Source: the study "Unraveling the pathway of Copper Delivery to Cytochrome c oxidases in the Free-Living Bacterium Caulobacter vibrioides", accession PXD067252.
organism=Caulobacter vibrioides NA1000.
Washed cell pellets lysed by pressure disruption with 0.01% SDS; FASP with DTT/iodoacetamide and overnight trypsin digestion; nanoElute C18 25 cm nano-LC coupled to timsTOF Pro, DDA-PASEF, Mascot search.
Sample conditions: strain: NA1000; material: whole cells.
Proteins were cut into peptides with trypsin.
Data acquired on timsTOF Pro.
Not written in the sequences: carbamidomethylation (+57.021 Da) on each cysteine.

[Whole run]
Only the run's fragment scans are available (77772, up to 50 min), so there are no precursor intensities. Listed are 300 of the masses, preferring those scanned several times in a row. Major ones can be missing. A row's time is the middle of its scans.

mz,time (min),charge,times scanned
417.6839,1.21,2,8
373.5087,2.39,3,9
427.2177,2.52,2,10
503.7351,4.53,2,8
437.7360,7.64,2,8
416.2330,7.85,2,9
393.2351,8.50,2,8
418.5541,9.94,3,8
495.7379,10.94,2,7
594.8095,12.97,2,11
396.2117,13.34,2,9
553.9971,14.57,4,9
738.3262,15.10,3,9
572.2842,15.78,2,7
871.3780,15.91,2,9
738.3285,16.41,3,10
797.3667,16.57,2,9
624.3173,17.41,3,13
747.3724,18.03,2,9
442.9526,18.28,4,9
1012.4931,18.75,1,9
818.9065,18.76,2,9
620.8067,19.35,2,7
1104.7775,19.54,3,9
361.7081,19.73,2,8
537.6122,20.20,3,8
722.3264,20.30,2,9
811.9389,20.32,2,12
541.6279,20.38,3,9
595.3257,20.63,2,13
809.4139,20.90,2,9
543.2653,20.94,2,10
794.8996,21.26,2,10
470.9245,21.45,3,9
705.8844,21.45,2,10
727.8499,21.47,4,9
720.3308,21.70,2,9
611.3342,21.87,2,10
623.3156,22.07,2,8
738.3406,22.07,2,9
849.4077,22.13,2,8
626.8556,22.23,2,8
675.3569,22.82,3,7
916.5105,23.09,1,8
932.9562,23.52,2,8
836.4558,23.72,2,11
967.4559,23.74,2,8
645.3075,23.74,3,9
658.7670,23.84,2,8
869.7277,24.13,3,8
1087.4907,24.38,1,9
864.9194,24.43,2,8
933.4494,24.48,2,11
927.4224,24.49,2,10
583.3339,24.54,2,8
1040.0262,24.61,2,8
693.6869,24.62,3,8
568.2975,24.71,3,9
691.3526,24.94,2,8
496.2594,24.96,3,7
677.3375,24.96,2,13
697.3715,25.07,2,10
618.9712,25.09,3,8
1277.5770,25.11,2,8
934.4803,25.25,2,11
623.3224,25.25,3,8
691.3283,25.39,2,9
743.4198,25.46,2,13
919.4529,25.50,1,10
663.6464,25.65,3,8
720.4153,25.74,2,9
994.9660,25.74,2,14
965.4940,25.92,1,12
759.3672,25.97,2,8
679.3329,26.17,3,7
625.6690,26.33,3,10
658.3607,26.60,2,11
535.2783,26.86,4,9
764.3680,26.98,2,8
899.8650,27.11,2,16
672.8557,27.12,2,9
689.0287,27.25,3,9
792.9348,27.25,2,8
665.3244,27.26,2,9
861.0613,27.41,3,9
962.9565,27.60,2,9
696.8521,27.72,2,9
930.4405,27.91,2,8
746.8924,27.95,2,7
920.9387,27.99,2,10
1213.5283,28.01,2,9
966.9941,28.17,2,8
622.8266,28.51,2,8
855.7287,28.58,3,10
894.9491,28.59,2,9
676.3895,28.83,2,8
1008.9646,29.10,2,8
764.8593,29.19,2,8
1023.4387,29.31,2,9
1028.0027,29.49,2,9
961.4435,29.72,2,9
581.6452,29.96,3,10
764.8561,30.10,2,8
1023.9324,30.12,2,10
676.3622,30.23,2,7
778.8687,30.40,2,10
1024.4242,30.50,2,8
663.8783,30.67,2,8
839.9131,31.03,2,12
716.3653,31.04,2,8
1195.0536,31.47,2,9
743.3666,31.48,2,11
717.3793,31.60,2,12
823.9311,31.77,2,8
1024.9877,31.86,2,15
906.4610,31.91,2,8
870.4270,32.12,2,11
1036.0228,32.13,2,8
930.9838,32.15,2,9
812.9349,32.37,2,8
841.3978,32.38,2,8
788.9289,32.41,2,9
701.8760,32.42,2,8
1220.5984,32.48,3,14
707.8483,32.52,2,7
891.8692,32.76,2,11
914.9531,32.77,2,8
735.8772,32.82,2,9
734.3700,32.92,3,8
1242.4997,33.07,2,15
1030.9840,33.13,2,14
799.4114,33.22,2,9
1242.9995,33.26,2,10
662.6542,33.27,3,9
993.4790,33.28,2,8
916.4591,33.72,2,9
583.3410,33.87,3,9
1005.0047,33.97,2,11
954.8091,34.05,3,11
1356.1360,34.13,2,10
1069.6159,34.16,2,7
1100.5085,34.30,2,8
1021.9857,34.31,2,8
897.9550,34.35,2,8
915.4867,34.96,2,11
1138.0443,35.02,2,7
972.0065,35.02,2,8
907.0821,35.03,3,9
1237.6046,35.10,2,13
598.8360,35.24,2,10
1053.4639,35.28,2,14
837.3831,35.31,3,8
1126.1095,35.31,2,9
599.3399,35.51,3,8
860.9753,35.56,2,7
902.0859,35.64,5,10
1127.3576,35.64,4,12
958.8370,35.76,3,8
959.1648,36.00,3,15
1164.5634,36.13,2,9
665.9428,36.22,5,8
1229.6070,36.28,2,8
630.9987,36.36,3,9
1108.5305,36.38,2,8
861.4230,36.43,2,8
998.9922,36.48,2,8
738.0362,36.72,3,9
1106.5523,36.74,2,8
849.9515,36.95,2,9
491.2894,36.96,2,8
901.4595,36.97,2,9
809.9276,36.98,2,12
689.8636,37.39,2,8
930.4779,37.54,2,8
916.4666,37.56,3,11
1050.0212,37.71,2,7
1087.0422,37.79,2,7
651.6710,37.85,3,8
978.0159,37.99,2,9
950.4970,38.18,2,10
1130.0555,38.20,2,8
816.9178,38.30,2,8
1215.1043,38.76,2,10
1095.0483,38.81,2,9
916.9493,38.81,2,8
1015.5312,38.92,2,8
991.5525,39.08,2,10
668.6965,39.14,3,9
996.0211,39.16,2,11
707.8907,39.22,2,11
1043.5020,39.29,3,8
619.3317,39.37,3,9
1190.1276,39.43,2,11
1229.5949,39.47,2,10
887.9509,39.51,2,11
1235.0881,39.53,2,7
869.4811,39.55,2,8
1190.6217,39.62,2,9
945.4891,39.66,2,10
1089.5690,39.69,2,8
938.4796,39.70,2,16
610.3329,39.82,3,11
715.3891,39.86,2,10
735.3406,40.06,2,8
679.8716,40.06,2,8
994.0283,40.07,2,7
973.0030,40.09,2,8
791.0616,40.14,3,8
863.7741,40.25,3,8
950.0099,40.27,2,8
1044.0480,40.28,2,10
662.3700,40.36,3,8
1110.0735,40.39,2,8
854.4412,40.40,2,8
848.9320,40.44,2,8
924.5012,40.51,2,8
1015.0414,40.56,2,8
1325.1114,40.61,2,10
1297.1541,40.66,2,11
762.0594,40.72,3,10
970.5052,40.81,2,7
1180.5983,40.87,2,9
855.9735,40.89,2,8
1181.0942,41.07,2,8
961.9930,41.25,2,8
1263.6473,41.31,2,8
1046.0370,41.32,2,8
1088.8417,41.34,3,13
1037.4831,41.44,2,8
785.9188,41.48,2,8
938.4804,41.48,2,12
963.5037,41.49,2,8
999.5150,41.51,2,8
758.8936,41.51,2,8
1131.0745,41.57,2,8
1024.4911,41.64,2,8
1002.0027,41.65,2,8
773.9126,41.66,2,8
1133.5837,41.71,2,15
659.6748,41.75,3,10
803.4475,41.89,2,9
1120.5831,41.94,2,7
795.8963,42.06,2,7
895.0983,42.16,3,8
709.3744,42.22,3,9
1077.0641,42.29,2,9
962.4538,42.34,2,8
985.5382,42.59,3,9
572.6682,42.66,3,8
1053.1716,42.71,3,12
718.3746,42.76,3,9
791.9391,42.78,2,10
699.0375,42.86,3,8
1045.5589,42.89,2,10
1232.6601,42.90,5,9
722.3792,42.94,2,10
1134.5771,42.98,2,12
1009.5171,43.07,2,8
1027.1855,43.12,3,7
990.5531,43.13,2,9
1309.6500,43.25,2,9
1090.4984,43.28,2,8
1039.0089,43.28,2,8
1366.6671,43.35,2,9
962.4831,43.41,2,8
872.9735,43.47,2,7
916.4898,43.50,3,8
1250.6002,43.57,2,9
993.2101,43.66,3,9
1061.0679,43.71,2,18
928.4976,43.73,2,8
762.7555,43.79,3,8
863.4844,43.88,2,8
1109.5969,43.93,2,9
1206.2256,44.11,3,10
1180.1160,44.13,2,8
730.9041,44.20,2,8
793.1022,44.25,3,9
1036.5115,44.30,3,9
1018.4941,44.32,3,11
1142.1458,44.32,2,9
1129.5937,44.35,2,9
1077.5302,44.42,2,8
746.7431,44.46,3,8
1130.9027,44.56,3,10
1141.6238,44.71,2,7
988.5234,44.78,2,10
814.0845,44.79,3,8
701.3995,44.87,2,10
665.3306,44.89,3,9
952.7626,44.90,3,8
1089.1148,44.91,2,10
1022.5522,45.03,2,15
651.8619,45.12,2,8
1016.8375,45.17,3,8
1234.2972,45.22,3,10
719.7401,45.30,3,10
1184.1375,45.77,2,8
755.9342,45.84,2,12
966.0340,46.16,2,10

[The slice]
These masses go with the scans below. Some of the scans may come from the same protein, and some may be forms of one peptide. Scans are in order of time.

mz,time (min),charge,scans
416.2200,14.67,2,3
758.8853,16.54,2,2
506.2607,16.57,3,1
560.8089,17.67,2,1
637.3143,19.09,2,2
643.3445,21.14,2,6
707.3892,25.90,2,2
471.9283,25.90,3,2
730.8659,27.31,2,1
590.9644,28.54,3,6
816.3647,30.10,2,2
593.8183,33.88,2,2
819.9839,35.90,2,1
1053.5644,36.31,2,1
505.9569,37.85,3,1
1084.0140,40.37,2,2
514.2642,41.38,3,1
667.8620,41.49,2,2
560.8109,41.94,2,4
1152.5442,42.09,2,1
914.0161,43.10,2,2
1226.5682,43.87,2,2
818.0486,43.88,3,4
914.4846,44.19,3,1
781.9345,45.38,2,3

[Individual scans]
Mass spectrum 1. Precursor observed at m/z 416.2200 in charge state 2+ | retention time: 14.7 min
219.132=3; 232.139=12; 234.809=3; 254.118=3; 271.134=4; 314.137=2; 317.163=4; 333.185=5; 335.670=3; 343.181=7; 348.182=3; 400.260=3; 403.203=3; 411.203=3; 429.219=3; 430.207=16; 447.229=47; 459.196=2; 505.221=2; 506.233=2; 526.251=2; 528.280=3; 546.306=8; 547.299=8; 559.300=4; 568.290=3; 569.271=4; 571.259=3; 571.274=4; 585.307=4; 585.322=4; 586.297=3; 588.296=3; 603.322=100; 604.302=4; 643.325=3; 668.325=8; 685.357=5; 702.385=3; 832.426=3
Ranked matches:
* EVGVNTGR: 0.99
Source protein: Adenylosuccinate synthetase (purA, B8H3C9)
Fragment ions: y6 at 603.322; y4 at 447.229; y4-NH3 at 430.207; y2 at 232.139; y5 at 546.306; y7-NH3²⁺ at 343.181; y3 at 333.185; y7-NH3 at 685.357; y6-H2O at 585.307; y5-H2O at 528.280; y6-NH3 at 586.297; y4-H2O at 429.219; y7 at 702.385

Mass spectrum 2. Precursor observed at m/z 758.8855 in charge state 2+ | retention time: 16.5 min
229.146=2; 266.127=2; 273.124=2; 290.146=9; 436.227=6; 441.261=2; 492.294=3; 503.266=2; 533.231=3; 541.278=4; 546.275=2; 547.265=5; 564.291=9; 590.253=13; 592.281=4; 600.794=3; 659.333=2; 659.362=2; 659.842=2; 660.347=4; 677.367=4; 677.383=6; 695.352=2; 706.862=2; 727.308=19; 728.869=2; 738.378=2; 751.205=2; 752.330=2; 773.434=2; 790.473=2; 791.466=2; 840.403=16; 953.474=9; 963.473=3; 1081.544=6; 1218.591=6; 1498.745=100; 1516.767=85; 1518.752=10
Ranked matches:
* QAVHQILHGQDDR: 0.99
Source protein: Phospho-2-dehydro-3-deoxyheptonate aldolase (CCNA_01463, A0A0H3C6M7)
Fragment ions: precursor at 1516.767; y6 at 727.308; y7 at 840.403; y5 at 590.253; b5 at 564.291; y8 at 953.474; y2 at 290.146; b4 at 436.227; y10 at 1218.591; y9 at 1081.544; b5-NH3 at 547.265; y9²⁺ at 541.278; b6-NH3 at 660.347; b6 at 677.367; y4 at 533.231; y10-H2O²⁺ at 600.794; int HQIL at 492.294; y11²⁺ at 659.333; y2-NH3 at 273.124; b5-H2O at 546.275; b7-NH3 at 773.434; b6-H2O at 659.362

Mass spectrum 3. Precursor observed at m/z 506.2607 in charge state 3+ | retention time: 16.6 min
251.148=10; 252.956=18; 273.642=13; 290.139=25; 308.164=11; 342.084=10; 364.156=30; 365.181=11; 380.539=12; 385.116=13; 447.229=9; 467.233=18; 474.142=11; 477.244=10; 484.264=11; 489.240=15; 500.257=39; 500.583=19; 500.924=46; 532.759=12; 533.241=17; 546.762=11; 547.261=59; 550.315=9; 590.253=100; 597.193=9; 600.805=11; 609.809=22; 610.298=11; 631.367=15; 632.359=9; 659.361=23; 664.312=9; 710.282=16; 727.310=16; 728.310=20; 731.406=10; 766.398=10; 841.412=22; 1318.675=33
Same neutral mass as scan 2, at another charge and at about the same time. Shared peaks include that scan's y4, y5 and y6.
Ranked matches:
* QAVHQILHGQDDR: 0.90
Source protein: Phospho-2-dehydro-3-deoxyheptonate aldolase (CCNA_01463, A0A0H3C6M7)
Fragment ions: y5 at 590.253; b5-NH3 at 547.261; precursor-H2O³⁺ at 500.257; y6²⁺ at 364.156; b6-H2O at 659.361; y10²⁺ at 609.809; precursor-NH3³⁺ at 500.583; y4 at 533.241; y6 at 727.310; y6-NH3 at 710.282; b5-H2O²⁺ at 273.642; y9-NH3²⁺ at 532.759; b9-NH3²⁺ at 484.264; y10-H2O²⁺ at 600.805; int LH at 251.148; y8²⁺ at 477.244

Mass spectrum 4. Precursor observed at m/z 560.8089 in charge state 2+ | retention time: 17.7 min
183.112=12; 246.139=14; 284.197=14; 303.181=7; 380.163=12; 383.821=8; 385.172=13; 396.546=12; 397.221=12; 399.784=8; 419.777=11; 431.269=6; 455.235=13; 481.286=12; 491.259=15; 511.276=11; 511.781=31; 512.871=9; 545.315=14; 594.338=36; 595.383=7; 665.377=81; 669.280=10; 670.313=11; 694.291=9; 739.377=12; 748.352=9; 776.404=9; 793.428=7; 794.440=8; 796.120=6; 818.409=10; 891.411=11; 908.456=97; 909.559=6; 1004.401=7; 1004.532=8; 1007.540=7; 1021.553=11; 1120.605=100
Ranked matches:
* VLDQAYKAGR: 0.99
Source protein: Adenylosuccinate synthetase (purA, B8H3C9)
Fragment ions: y8 at 908.456; y6 at 665.377; y5 at 594.338; int QAYK at 491.259; y7²⁺ at 397.221; y9²⁺ at 511.276; y9 at 1021.553; y7-NH3 at 776.404; y9-NH3 at 1004.532; y3 at 303.181; y7 at 793.428; y4 at 431.269

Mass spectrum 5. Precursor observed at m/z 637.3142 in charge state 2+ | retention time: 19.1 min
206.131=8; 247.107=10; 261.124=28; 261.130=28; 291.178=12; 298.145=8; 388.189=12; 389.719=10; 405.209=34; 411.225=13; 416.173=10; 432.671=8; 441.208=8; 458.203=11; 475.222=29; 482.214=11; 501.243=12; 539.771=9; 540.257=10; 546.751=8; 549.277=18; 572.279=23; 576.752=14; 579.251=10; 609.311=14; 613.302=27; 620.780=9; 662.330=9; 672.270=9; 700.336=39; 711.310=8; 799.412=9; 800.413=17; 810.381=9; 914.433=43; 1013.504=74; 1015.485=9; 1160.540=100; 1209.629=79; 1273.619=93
Ranked matches:
* LM[Oxidation]VDVSHANSGK: 0.50
* IM[Oxidation]VDVSHANSGK: 0.50
Source protein: Phospho-2-dehydro-3-deoxyheptonate aldolase (CCNA_01463, A0A0H3C6M7)
Fragment ions for the leading candidate: y11 at 1160.540; precursor at 1273.619; y10 at 1013.504; y9 at 914.433; y7 at 700.336; y4 at 405.209; b4 at 475.222; b2 at 261.124; y6 at 613.302; b4-CH4SO at 411.225; y4-NH3 at 388.189; y8 at 799.412

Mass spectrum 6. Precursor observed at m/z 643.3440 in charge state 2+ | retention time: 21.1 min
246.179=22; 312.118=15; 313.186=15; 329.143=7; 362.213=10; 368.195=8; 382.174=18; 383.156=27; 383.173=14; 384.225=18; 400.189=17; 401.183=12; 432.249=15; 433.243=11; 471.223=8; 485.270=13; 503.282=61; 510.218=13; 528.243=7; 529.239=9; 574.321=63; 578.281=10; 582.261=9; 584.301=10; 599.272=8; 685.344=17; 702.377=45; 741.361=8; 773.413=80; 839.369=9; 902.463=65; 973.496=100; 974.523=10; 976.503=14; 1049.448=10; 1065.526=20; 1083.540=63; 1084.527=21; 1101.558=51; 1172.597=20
Ranked matches:
* IAQAEAQAAADVK: 0.99
Source protein: ATP synthase subunit b (atpF, Q9AB66)
Fragment ions: y10 at 973.496; y8 at 773.413; y9 at 902.463; y6 at 574.321; y11-H2O at 1083.540; y5 at 503.282; y11 at 1101.558; y7 at 702.377; y2 at 246.179; y11-NH3 at 1084.527; y12 at 1172.597; b4 at 384.225; y7-NH3 at 685.344; y4 at 432.249; b3 at 313.186; y5-H2O at 485.270; y12-NH3²⁺ at 578.281; b6 at 584.301; int QAE at 329.143

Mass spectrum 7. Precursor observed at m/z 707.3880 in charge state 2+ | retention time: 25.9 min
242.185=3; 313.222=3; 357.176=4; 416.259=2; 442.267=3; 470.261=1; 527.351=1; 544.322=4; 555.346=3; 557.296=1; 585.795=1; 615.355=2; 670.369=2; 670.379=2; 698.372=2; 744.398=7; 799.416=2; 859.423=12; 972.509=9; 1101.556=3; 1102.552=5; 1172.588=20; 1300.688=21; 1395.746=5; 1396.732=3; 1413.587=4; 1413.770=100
Ranked matches:
* IKAELDEAQQLR: 0.99
Source protein: ATP synthase subunit b (atpF, Q9AB66)
Fragment ions: precursor at 1413.770; y11 at 1300.688; y10 at 1172.588; y7 at 859.423; y8 at 972.509; y6 at 744.398; y4 at 544.322; b2 at 242.185; b5 at 555.346; y9 at 1101.556; b3 at 313.222; b4 at 442.267; precursor-H2O²⁺ at 698.372; b7 at 799.416; b6 at 670.379; y3 at 416.259; y5 at 615.355; a5 at 527.351

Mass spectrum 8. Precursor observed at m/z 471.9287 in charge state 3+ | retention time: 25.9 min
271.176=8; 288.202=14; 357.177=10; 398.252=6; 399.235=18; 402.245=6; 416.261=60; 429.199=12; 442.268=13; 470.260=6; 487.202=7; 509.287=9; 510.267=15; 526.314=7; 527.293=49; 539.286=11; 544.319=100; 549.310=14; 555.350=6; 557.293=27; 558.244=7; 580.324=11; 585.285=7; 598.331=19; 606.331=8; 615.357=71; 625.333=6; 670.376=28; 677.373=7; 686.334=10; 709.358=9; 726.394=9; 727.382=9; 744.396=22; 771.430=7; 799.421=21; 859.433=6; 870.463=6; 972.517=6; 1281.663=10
Same neutral mass as scan 7, at another charge and at about the same time. Shared peaks include that scan's b6, b7, y3, y4, y5, y6, y7 and y8.
Ranked matches:
* IKAELDEAQQLR: 0.99
Source protein: ATP synthase subunit b (atpF, Q9AB66)
Fragment ions: y4 at 544.319; y5 at 615.357; y3 at 416.261; y4-NH3 at 527.293; b6 at 670.376; y6 at 744.396; b7 at 799.421; y5-NH3 at 598.331; y3-NH3 at 399.235; y2 at 288.202; b4 at 442.268; int AELD at 429.199; y6-H2O at 726.394; y6-NH3 at 727.382; y2-NH3 at 271.176; int ELDE at 487.202; y7 at 859.433; y3-H2O at 398.252; b8 at 870.463; b5 at 555.350; y8 at 972.517

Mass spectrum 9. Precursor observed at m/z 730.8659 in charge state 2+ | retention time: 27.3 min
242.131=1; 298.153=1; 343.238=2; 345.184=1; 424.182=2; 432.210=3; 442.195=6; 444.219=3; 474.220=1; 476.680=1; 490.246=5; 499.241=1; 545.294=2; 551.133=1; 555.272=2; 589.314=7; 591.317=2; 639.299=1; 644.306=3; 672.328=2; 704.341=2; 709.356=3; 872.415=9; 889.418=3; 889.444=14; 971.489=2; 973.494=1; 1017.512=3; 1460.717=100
Ranked matches:
* TRADAELDVPMSR: 0.90
Source protein: Hypoxia transcriptional regulator FixK (fixK, A0A0H3C6K6)
Fragment ions: precursor at 1460.717; b8 at 872.415; y5 at 589.314; y4 at 490.246; b4 at 444.219; b6 at 644.306; y9 at 1017.512; y6 at 704.341; b9 at 971.489

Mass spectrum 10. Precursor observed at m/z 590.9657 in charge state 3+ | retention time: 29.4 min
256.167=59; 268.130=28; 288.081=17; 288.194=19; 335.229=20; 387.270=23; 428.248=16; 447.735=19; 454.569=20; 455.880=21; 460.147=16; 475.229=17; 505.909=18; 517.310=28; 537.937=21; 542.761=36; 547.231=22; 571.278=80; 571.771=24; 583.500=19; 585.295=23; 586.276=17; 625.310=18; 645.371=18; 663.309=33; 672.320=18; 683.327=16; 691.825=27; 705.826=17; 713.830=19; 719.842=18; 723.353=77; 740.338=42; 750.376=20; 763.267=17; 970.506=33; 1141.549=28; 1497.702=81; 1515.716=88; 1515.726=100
Ranked matches:
* AAIATTTGN[Deamidated]GDCHLVLR: 0.40
Source protein: Phospho-2-dehydro-3-deoxyheptonate aldolase (CCNA_01463, A0A0H3C6M7), if the peptide is right
Fragment ions: y14 at 1515.726; y14-H2O at 1497.702; y10²⁺ at 571.278; b3 at 256.167; y9²⁺ at 542.761; y12-H2O²⁺ at 663.309; y10 at 1141.549; precursor-NH3³⁺ at 585.295; y3 at 387.270; y13-H2O²⁺ at 713.830; y7-H2O²⁺ at 447.735; y12²⁺ at 672.320; y14³⁺ at 505.909; int N[Deamidated]GD at 288.081; b5 at 428.248

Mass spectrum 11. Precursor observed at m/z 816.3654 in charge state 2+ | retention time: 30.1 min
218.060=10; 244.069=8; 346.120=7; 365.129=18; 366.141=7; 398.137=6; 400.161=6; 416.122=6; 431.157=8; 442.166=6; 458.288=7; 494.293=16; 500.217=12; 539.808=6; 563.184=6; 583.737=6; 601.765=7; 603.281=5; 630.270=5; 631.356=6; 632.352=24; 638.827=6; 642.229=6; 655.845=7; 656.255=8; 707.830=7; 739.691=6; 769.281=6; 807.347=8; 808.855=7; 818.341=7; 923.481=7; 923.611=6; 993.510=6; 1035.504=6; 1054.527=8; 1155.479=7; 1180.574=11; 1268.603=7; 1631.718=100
Ranked matches:
* CGFSEEGYAHAYLK: 0.90
Source protein: Ribosomal-protein-S5-alanine acetyltransferase (CCNA_03508, A0A0H3CF45)
Fragment ions: precursor at 1631.718; b3 at 365.129; y4 at 494.293; y10 at 1180.574; b2 at 218.060; precursor-H2O²⁺ at 807.347; y12²⁺ at 707.830; b5-H2O at 563.184; y5 at 631.356

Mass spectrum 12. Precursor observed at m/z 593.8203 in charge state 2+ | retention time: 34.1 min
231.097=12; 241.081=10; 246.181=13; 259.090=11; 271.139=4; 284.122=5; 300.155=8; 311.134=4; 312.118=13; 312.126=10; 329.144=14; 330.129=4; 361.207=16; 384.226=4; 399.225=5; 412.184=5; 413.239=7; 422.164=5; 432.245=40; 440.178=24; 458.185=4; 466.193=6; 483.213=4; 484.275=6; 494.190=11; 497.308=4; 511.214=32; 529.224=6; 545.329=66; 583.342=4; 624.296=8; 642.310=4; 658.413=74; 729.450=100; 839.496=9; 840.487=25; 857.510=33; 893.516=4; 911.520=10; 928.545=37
Ranked matches:
* EEAQALLADVK: 0.99
Source protein: ATP synthase subunit b (atpF, Q9AB66)
Fragment ions: y7 at 729.450; y6 at 658.413; y5 at 545.329; y4 at 432.245; y9 at 928.545; y8 at 857.510; b5-H2O at 511.214; y8-NH3 at 840.487; b4-H2O at 440.178; y3 at 361.207; int EAQ at 329.144; y2 at 246.181; b3-H2O at 312.118; a2 at 231.097; b2 at 259.090; y9-NH3 at 911.520; b2-H2O at 241.081; y8-H2O at 839.496; b6-H2O at 624.296; int LAD at 300.155; int LLAD at 413.239; b5 at 529.224; int LADV at 399.225; b3 at 330.129; int EAQ-H2O at 311.134; int AQA at 271.139; b4 at 458.185; int AQAL at 384.226; b6 at 642.310

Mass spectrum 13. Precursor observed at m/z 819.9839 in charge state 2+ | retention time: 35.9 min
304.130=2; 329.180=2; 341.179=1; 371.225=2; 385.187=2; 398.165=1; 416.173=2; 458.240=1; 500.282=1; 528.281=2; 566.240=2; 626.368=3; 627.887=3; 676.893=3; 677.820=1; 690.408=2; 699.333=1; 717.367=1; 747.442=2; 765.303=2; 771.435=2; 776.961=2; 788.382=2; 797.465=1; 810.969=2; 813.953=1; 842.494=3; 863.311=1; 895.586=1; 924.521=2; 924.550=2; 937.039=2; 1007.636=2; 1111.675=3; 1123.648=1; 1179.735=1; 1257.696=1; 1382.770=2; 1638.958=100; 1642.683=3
Ranked matches:
* SQLGAALRPGLSVEIK: 0.60
Source protein: Multidrug resistance protein A, efflux pump (CCNA_03830, A0A0H3CCL9), if the peptide is right
Fragment ions: y10 at 1111.675; y8 at 842.494; precursor-H2O²⁺ at 810.969; b3 at 329.180; y3-H2O at 371.225; b6 at 528.281; b8 at 797.465; a6 at 500.282

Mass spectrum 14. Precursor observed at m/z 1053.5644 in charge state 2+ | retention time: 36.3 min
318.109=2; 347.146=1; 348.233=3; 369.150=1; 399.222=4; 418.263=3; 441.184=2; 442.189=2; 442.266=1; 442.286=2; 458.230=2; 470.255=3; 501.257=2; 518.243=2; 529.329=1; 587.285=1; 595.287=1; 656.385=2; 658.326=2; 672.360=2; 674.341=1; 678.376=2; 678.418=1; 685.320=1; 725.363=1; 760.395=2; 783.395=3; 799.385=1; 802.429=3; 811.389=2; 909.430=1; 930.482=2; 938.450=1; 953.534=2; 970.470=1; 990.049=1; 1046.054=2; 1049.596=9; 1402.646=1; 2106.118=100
Ranked matches:
* IAVDAVMAASQPHHFLAVTK: 0.90
Source protein: Phospho-2-dehydro-3-deoxyheptonate aldolase (CCNA_01463, A0A0H3C6M7)
Fragment ions: precursor at 2106.118; y9 at 1049.596; b4 at 399.222; y4 at 418.263; b5 at 470.255; y14-H2O²⁺ at 760.395; a5 at 442.266; y6 at 678.418

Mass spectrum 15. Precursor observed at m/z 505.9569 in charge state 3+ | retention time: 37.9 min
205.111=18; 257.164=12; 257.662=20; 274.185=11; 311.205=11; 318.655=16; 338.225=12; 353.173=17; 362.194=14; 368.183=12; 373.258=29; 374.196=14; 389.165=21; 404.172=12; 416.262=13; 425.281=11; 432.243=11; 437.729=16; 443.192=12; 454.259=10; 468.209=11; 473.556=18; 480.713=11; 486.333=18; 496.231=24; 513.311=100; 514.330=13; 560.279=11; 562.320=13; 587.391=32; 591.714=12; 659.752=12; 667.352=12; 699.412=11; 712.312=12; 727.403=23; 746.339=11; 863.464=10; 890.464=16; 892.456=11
Ranked matches:
* IGDKVVDYLPAGLR: 0.90
Source protein: Adenylosuccinate synthetase (purA, B8H3C9)
Fragment ions: b5 at 513.311; b7 at 727.403; b8 at 890.464; y4 at 416.262; y5²⁺ at 257.164; a7 at 699.412

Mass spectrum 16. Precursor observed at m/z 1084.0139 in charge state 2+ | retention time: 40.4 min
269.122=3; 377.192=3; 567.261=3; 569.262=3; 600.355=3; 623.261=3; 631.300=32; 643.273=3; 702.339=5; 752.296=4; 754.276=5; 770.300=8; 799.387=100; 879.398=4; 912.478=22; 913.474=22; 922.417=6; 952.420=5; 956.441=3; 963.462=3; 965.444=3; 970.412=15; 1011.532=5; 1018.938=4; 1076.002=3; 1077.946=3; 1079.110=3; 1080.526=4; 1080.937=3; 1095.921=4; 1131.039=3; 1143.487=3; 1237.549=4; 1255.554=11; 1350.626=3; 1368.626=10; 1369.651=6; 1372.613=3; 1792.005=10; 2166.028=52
Ranked matches:
* TFENDYSLDAVLPAPGACAR: 0.90
Source protein: Hypoxia transcriptional regulator FixK (fixK, A0A0H3C6K6)
Fragment ions: y8 at 799.387; y6 at 631.300; y9 iso1 at 913.474; y9 at 912.478; b8 at 970.412; b11 at 1255.554; b12 at 1368.626; b6 at 770.300; b8-H2O at 952.420; y10 at 1011.532; y7 at 702.339; b11-H2O at 1237.549; b6-H2O at 752.296; b12-H2O at 1350.626

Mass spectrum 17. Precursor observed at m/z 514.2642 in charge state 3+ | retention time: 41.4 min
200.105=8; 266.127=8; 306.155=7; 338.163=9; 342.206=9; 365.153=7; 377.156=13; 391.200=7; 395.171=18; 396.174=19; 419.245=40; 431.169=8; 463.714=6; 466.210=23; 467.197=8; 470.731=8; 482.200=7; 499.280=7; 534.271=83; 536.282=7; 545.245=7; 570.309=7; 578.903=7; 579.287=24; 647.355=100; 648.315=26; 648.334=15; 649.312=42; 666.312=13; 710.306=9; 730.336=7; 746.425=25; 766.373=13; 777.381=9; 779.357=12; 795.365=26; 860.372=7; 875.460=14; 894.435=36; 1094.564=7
Ranked matches:
* EHQALSEVLDLMR: 0.99
Source protein: Uncharacterized protein (CCNA_02774, A0A0H3C9Y6)
Fragment ions: y5 at 647.355; y4 at 534.271; y3 at 419.245; b8 at 894.435; b7 at 795.365; b6-H2O at 648.315; y6 at 746.425; b5 at 579.287; b4 at 466.210; b3 at 395.171; y7 at 875.460; b3-H2O at 377.156; b6 at 666.312; int EVL at 342.206; int HQ at 266.127; int QA at 200.105; y2 at 306.155

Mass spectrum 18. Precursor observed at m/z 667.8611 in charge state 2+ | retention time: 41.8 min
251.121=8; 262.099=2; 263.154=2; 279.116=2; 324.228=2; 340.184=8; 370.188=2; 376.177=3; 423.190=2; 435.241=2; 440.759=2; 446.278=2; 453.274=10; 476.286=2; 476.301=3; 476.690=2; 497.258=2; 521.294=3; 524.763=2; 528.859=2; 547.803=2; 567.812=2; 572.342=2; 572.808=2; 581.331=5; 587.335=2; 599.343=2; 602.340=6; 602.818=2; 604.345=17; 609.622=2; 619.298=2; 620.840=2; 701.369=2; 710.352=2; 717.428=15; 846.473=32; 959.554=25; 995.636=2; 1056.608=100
Ranked matches:
* MFPLEIQTLSR: 0.99
Source protein: Competence/damage-inducible protein CinA (CCNA_01811, A0A0H3C959)
Fragment ions: y9 at 1056.608; y7 at 846.473; y8 at 959.554; y5 at 604.345; y6 at 717.428; int PLEI at 453.274; a2 at 251.121; y10²⁺ at 602.340; int PLEIQ at 581.331; y4 at 476.286; b2 at 279.116

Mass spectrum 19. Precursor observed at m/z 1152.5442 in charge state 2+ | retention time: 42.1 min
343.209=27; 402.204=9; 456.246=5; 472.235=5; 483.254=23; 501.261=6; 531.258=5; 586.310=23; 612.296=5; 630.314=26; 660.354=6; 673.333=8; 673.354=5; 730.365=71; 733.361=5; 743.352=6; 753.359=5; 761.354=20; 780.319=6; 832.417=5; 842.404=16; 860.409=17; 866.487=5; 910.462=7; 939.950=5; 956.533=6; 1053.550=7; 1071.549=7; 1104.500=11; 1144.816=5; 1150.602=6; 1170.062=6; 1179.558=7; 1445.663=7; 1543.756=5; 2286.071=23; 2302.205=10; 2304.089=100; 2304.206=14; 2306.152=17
Ranked matches:
* ASAATVEMVDEEDLIGSGWPAR: 0.99
Source protein: Uncharacterized protein (CCNA_02774, A0A0H3C9Y6)
Fragment ions: precursor at 2304.089; y7 at 730.365; y3 at 343.209; b7 at 630.314; y5 at 586.310; b6-H2O at 483.254; b8 at 761.354; b9 at 860.409; b9-H2O at 842.404; b11 at 1104.500; b5 at 402.204; y6 at 673.333; y10 at 1071.549; y10-H2O at 1053.550; b8-H2O at 743.352; y9 at 956.533; b6 at 501.261; y14 at 1543.756; b7-H2O at 612.296; a8 at 733.361

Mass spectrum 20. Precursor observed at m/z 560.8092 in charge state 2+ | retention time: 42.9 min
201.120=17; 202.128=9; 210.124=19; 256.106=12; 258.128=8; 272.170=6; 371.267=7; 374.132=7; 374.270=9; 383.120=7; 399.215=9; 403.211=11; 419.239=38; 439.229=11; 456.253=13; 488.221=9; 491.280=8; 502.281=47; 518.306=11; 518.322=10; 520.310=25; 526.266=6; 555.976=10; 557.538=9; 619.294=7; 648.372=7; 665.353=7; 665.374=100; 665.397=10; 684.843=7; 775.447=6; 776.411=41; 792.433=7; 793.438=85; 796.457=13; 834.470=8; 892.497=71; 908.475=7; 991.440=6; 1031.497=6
The same precursor as scan 4, but 25 min later. The peaks in common include scan 4's y6, y7 and y8.
Ranked matches:
* VLDQAYKAGR: 0.85
Source protein: Adenylosuccinate synthetase (purA, B8H3C9)
Fragment ions: y6 at 665.374; y7 at 793.438; y7-NH3 at 776.411; b4 at 456.253; y8 at 908.475

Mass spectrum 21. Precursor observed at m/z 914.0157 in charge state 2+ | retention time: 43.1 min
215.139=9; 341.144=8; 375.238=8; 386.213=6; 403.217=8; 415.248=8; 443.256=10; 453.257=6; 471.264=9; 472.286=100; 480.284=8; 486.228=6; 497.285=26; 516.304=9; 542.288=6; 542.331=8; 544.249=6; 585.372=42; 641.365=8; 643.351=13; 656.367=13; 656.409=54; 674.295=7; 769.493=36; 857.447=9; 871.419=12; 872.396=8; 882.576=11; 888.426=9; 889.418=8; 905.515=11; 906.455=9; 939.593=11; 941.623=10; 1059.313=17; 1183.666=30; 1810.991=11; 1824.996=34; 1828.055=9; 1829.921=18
Ranked matches:
* TLTSLQDEGLIALPTVR: 0.99
Source protein: Hypoxia transcriptional regulator FixK (fixK, A0A0H3C6K6)
Fragment ions: y4 at 472.286; y6 at 656.409; y5 at 585.372; y7 at 769.493; y11 at 1183.666; y12²⁺ at 656.367; y8 at 882.576; y9 at 939.593; b2 at 215.139; b5 at 516.304; b8 at 888.426; b4 at 403.217; y3 at 375.238

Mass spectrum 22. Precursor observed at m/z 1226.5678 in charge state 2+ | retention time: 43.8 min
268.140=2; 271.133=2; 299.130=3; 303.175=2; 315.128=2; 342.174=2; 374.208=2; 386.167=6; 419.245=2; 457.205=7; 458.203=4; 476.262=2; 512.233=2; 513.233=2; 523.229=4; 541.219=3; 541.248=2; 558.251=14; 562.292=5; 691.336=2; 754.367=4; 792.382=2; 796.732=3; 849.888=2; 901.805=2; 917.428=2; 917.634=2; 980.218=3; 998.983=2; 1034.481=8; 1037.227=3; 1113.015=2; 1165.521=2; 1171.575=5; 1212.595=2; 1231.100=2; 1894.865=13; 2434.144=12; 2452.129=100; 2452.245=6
Ranked matches:
* DQAAATPVYEEIEGWTESTAGAR: 0.99
Source protein: Adenylosuccinate synthetase (purA, B8H3C9)
Fragment ions: precursor at 2452.129; b6 at 558.251; y17 at 1894.865; b5 at 457.205; b4 at 386.167; y6 at 562.292; b8 at 754.367; b6-NH3 at 541.219; y8 at 792.382; b9 at 917.428; y4 at 374.208; y3 at 303.175; b3 at 315.128; y15²⁺ at 849.888; int QAAA at 342.174; y7 at 691.336

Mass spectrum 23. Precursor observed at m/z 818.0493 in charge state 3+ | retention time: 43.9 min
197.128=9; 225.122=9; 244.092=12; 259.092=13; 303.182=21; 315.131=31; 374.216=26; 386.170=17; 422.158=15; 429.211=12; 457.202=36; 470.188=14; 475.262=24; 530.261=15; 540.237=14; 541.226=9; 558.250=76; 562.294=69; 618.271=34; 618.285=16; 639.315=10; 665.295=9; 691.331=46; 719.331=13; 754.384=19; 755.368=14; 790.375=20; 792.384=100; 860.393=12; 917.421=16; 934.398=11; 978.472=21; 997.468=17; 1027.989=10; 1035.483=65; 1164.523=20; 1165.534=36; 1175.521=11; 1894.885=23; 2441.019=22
Same neutral mass as scan 22, in a different charge state and at about the same time. Shared peaks include scan 22's b8, b9, y3, y4, y6, y7, y8 and y17.
Ranked matches:
* DQAAATPVYEEIEGWTESTAGAR: 0.99
Source protein: Adenylosuccinate synthetase (purA, B8H3C9)
Fragment ions: y8 at 792.384; b6 at 558.250; y6 at 562.294; y10 at 1035.483; y7 at 691.331; b5 at 457.202; b3 at 315.131; y4 at 374.216; y5 at 475.262; y17 at 1894.885; y9 at 978.472; y3 at 303.182; y11 at 1164.523; b8 at 754.384; b4 at 386.170; b9 at 917.421; int YEE at 422.158; b6-H2O at 540.237; int EE at 259.092; a5 at 429.211; b2 at 244.092; b11 at 1175.521; y12²⁺ at 639.315; int PV at 197.128; b6-NH3 at 541.226

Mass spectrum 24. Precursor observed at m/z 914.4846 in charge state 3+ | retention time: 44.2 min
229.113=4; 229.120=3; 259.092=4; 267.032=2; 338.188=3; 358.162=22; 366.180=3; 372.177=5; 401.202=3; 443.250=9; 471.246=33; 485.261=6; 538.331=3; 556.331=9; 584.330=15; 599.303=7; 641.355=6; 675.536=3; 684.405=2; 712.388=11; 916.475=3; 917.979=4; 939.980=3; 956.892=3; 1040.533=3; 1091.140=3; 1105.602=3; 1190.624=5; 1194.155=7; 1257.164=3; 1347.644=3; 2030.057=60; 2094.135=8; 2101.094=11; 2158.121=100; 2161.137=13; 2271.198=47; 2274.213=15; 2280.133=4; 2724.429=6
Ranked matches:
* VEELIGAPVALLSTSPERDDTILM[Oxidation]R: 0.90
Source protein: Adenylosuccinate synthetase (purA, B8H3C9)
Fragment ions: y20 at 2158.121; y18 at 2030.057; y21 at 2271.198; b4 at 471.246; b3 at 358.162; b5 at 584.330; b7 at 712.388; y19 at 2101.094; a5 at 556.331; a4 at 443.250; y20-CH4SO at 2094.135; b6 at 641.355; int EELI at 485.261; int EEL at 372.177; int EE at 259.092; b2 at 229.120; y23²⁺ at 1257.164

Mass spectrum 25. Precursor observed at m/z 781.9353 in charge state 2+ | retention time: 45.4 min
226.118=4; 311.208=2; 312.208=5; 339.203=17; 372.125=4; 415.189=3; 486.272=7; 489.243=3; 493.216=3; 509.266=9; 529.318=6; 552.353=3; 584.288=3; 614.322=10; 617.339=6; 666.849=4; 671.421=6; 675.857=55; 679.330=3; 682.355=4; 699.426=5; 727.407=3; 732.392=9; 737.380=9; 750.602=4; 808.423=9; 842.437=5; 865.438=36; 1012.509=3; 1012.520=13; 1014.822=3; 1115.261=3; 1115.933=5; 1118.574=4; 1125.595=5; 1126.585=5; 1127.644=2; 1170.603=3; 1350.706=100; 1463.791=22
Ranked matches:
* VLPGALFGALDGYAAK: 0.99
Source protein: ATP synthase subunit b (atpF, Q9AB66)
Fragment ions: y14 at 1350.706; y14²⁺ at 675.857; y9 at 865.438; y15 at 1463.791; int LPGA at 339.203; y15²⁺ at 732.392; y8 at 808.423; y7 at 737.380; y5 at 509.266; int PGALF at 486.272; y11 at 1125.595; int PGA at 226.118; y14-H2O²⁺ at 666.849; y10 at 1012.509

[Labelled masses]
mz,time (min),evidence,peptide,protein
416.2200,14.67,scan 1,EVGVNTGR,purA
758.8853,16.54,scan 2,QAVHQILHGQDDR,Phospho-2-dehydro-3-deoxyheptonate aldolase (A0A0H3C6M7)
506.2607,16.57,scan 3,QAVHQILHGQDDR,Phospho-2-dehydro-3-deoxyheptonate aldolase (A0A0H3C6M7)
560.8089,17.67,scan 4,VLDQAYKAGR,purA
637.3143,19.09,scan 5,LM[Oxidation]VDVSHANSGK (I or L uncertain),Phospho-2-dehydro-3-deoxyheptonate aldolase (A0A0H3C6M7)
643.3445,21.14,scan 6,IAQAEAQAAADVK,atpF
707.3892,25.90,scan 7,IKAELDEAQQLR,atpF
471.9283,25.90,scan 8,IKAELDEAQQLR,atpF
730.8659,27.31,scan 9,TRADAELDVPMSR,fixK
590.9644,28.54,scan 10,AAIATTTGN[Deamidated]GDCHLVLR (only a guess),"Phospho-2-dehydro-3-deoxyheptonate aldolase (A0A0H3C6M7), if the peptide is right"
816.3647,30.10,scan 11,CGFSEEGYAHAYLK,Ribosomal-protein-S5-alanine acetyltransferase (A0A0H3CF45)
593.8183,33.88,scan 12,EEAQALLADVK,atpF
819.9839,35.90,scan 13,SQLGAALRPGLSVEIK (uncertain),"Multidrug resistance protein A, efflux pump (A0A0H3CCL9), if the peptide is right"
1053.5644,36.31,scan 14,IAVDAVMAASQPHHFLAVTK,Phospho-2-dehydro-3-deoxyheptonate aldolase (A0A0H3C6M7)
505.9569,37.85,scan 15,IGDKVVDYLPAGLR,purA
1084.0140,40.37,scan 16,TFENDYSLDAVLPAPGACAR,fixK
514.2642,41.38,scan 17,EHQALSEVLDLMR,Uncharacterized protein (A0A0H3C9Y6)
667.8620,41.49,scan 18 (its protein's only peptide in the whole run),MFPLEIQTLSR,Competence/damage-inducible protein CinA (A0A0H3C959) (rests on one peptide)
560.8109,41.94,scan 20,VLDQAYKAGR,purA
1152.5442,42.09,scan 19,ASAATVEMVDEEDLIGSGWPAR,Uncharacterized protein (A0A0H3C9Y6)
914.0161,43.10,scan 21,TLTSLQDEGLIALPTVR,fixK
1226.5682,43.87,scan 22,DQAAATPVYEEIEGWTESTAGAR,purA
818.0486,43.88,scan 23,DQAAATPVYEEIEGWTESTAGAR,purA
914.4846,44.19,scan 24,VEELIGAPVALLSTSPERDDTILM[Oxidation]R,purA
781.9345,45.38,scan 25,VLPGALFGALDGYAAK,atpF

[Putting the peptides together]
- Scans 1, 4, 15, 20, 22, 23 and 24: 5 peptides of Adenylosuccinate synthetase (purA, B8H3C9). These scans cover residues 205-214, 294-301, 347-383 and 399-423 of its 428 residues.
- Scans 2, 3, 5 and 14: 3 peptides of Phospho-2-dehydro-3-deoxyheptonate aldolase (CCNA_01463, A0A0H3C6M7). These scans cover residues 52-64, 206-225 and 273-284 of its 369 residues. Scan 10 may belong here too.
- Scans 6, 7, 8, 12 and 25: 4 peptides of ATP synthase subunit b (atpF, Q9AB66). These scans cover residues 32-70 and 117-129 of its 169 residues.
- Scans 9, 16 and 21: 3 peptides of Hypoxia transcriptional regulator FixK (fixK, A0A0H3C6K6). These scans cover residues 9-28, 156-168 and 185-201 of its 216 residues.
- Scans 17 and 19: 2 peptides of Uncharacterized protein (CCNA_02774, A0A0H3C9Y6). These scans cover residues 81-93 and 95-116 of its 152 residues.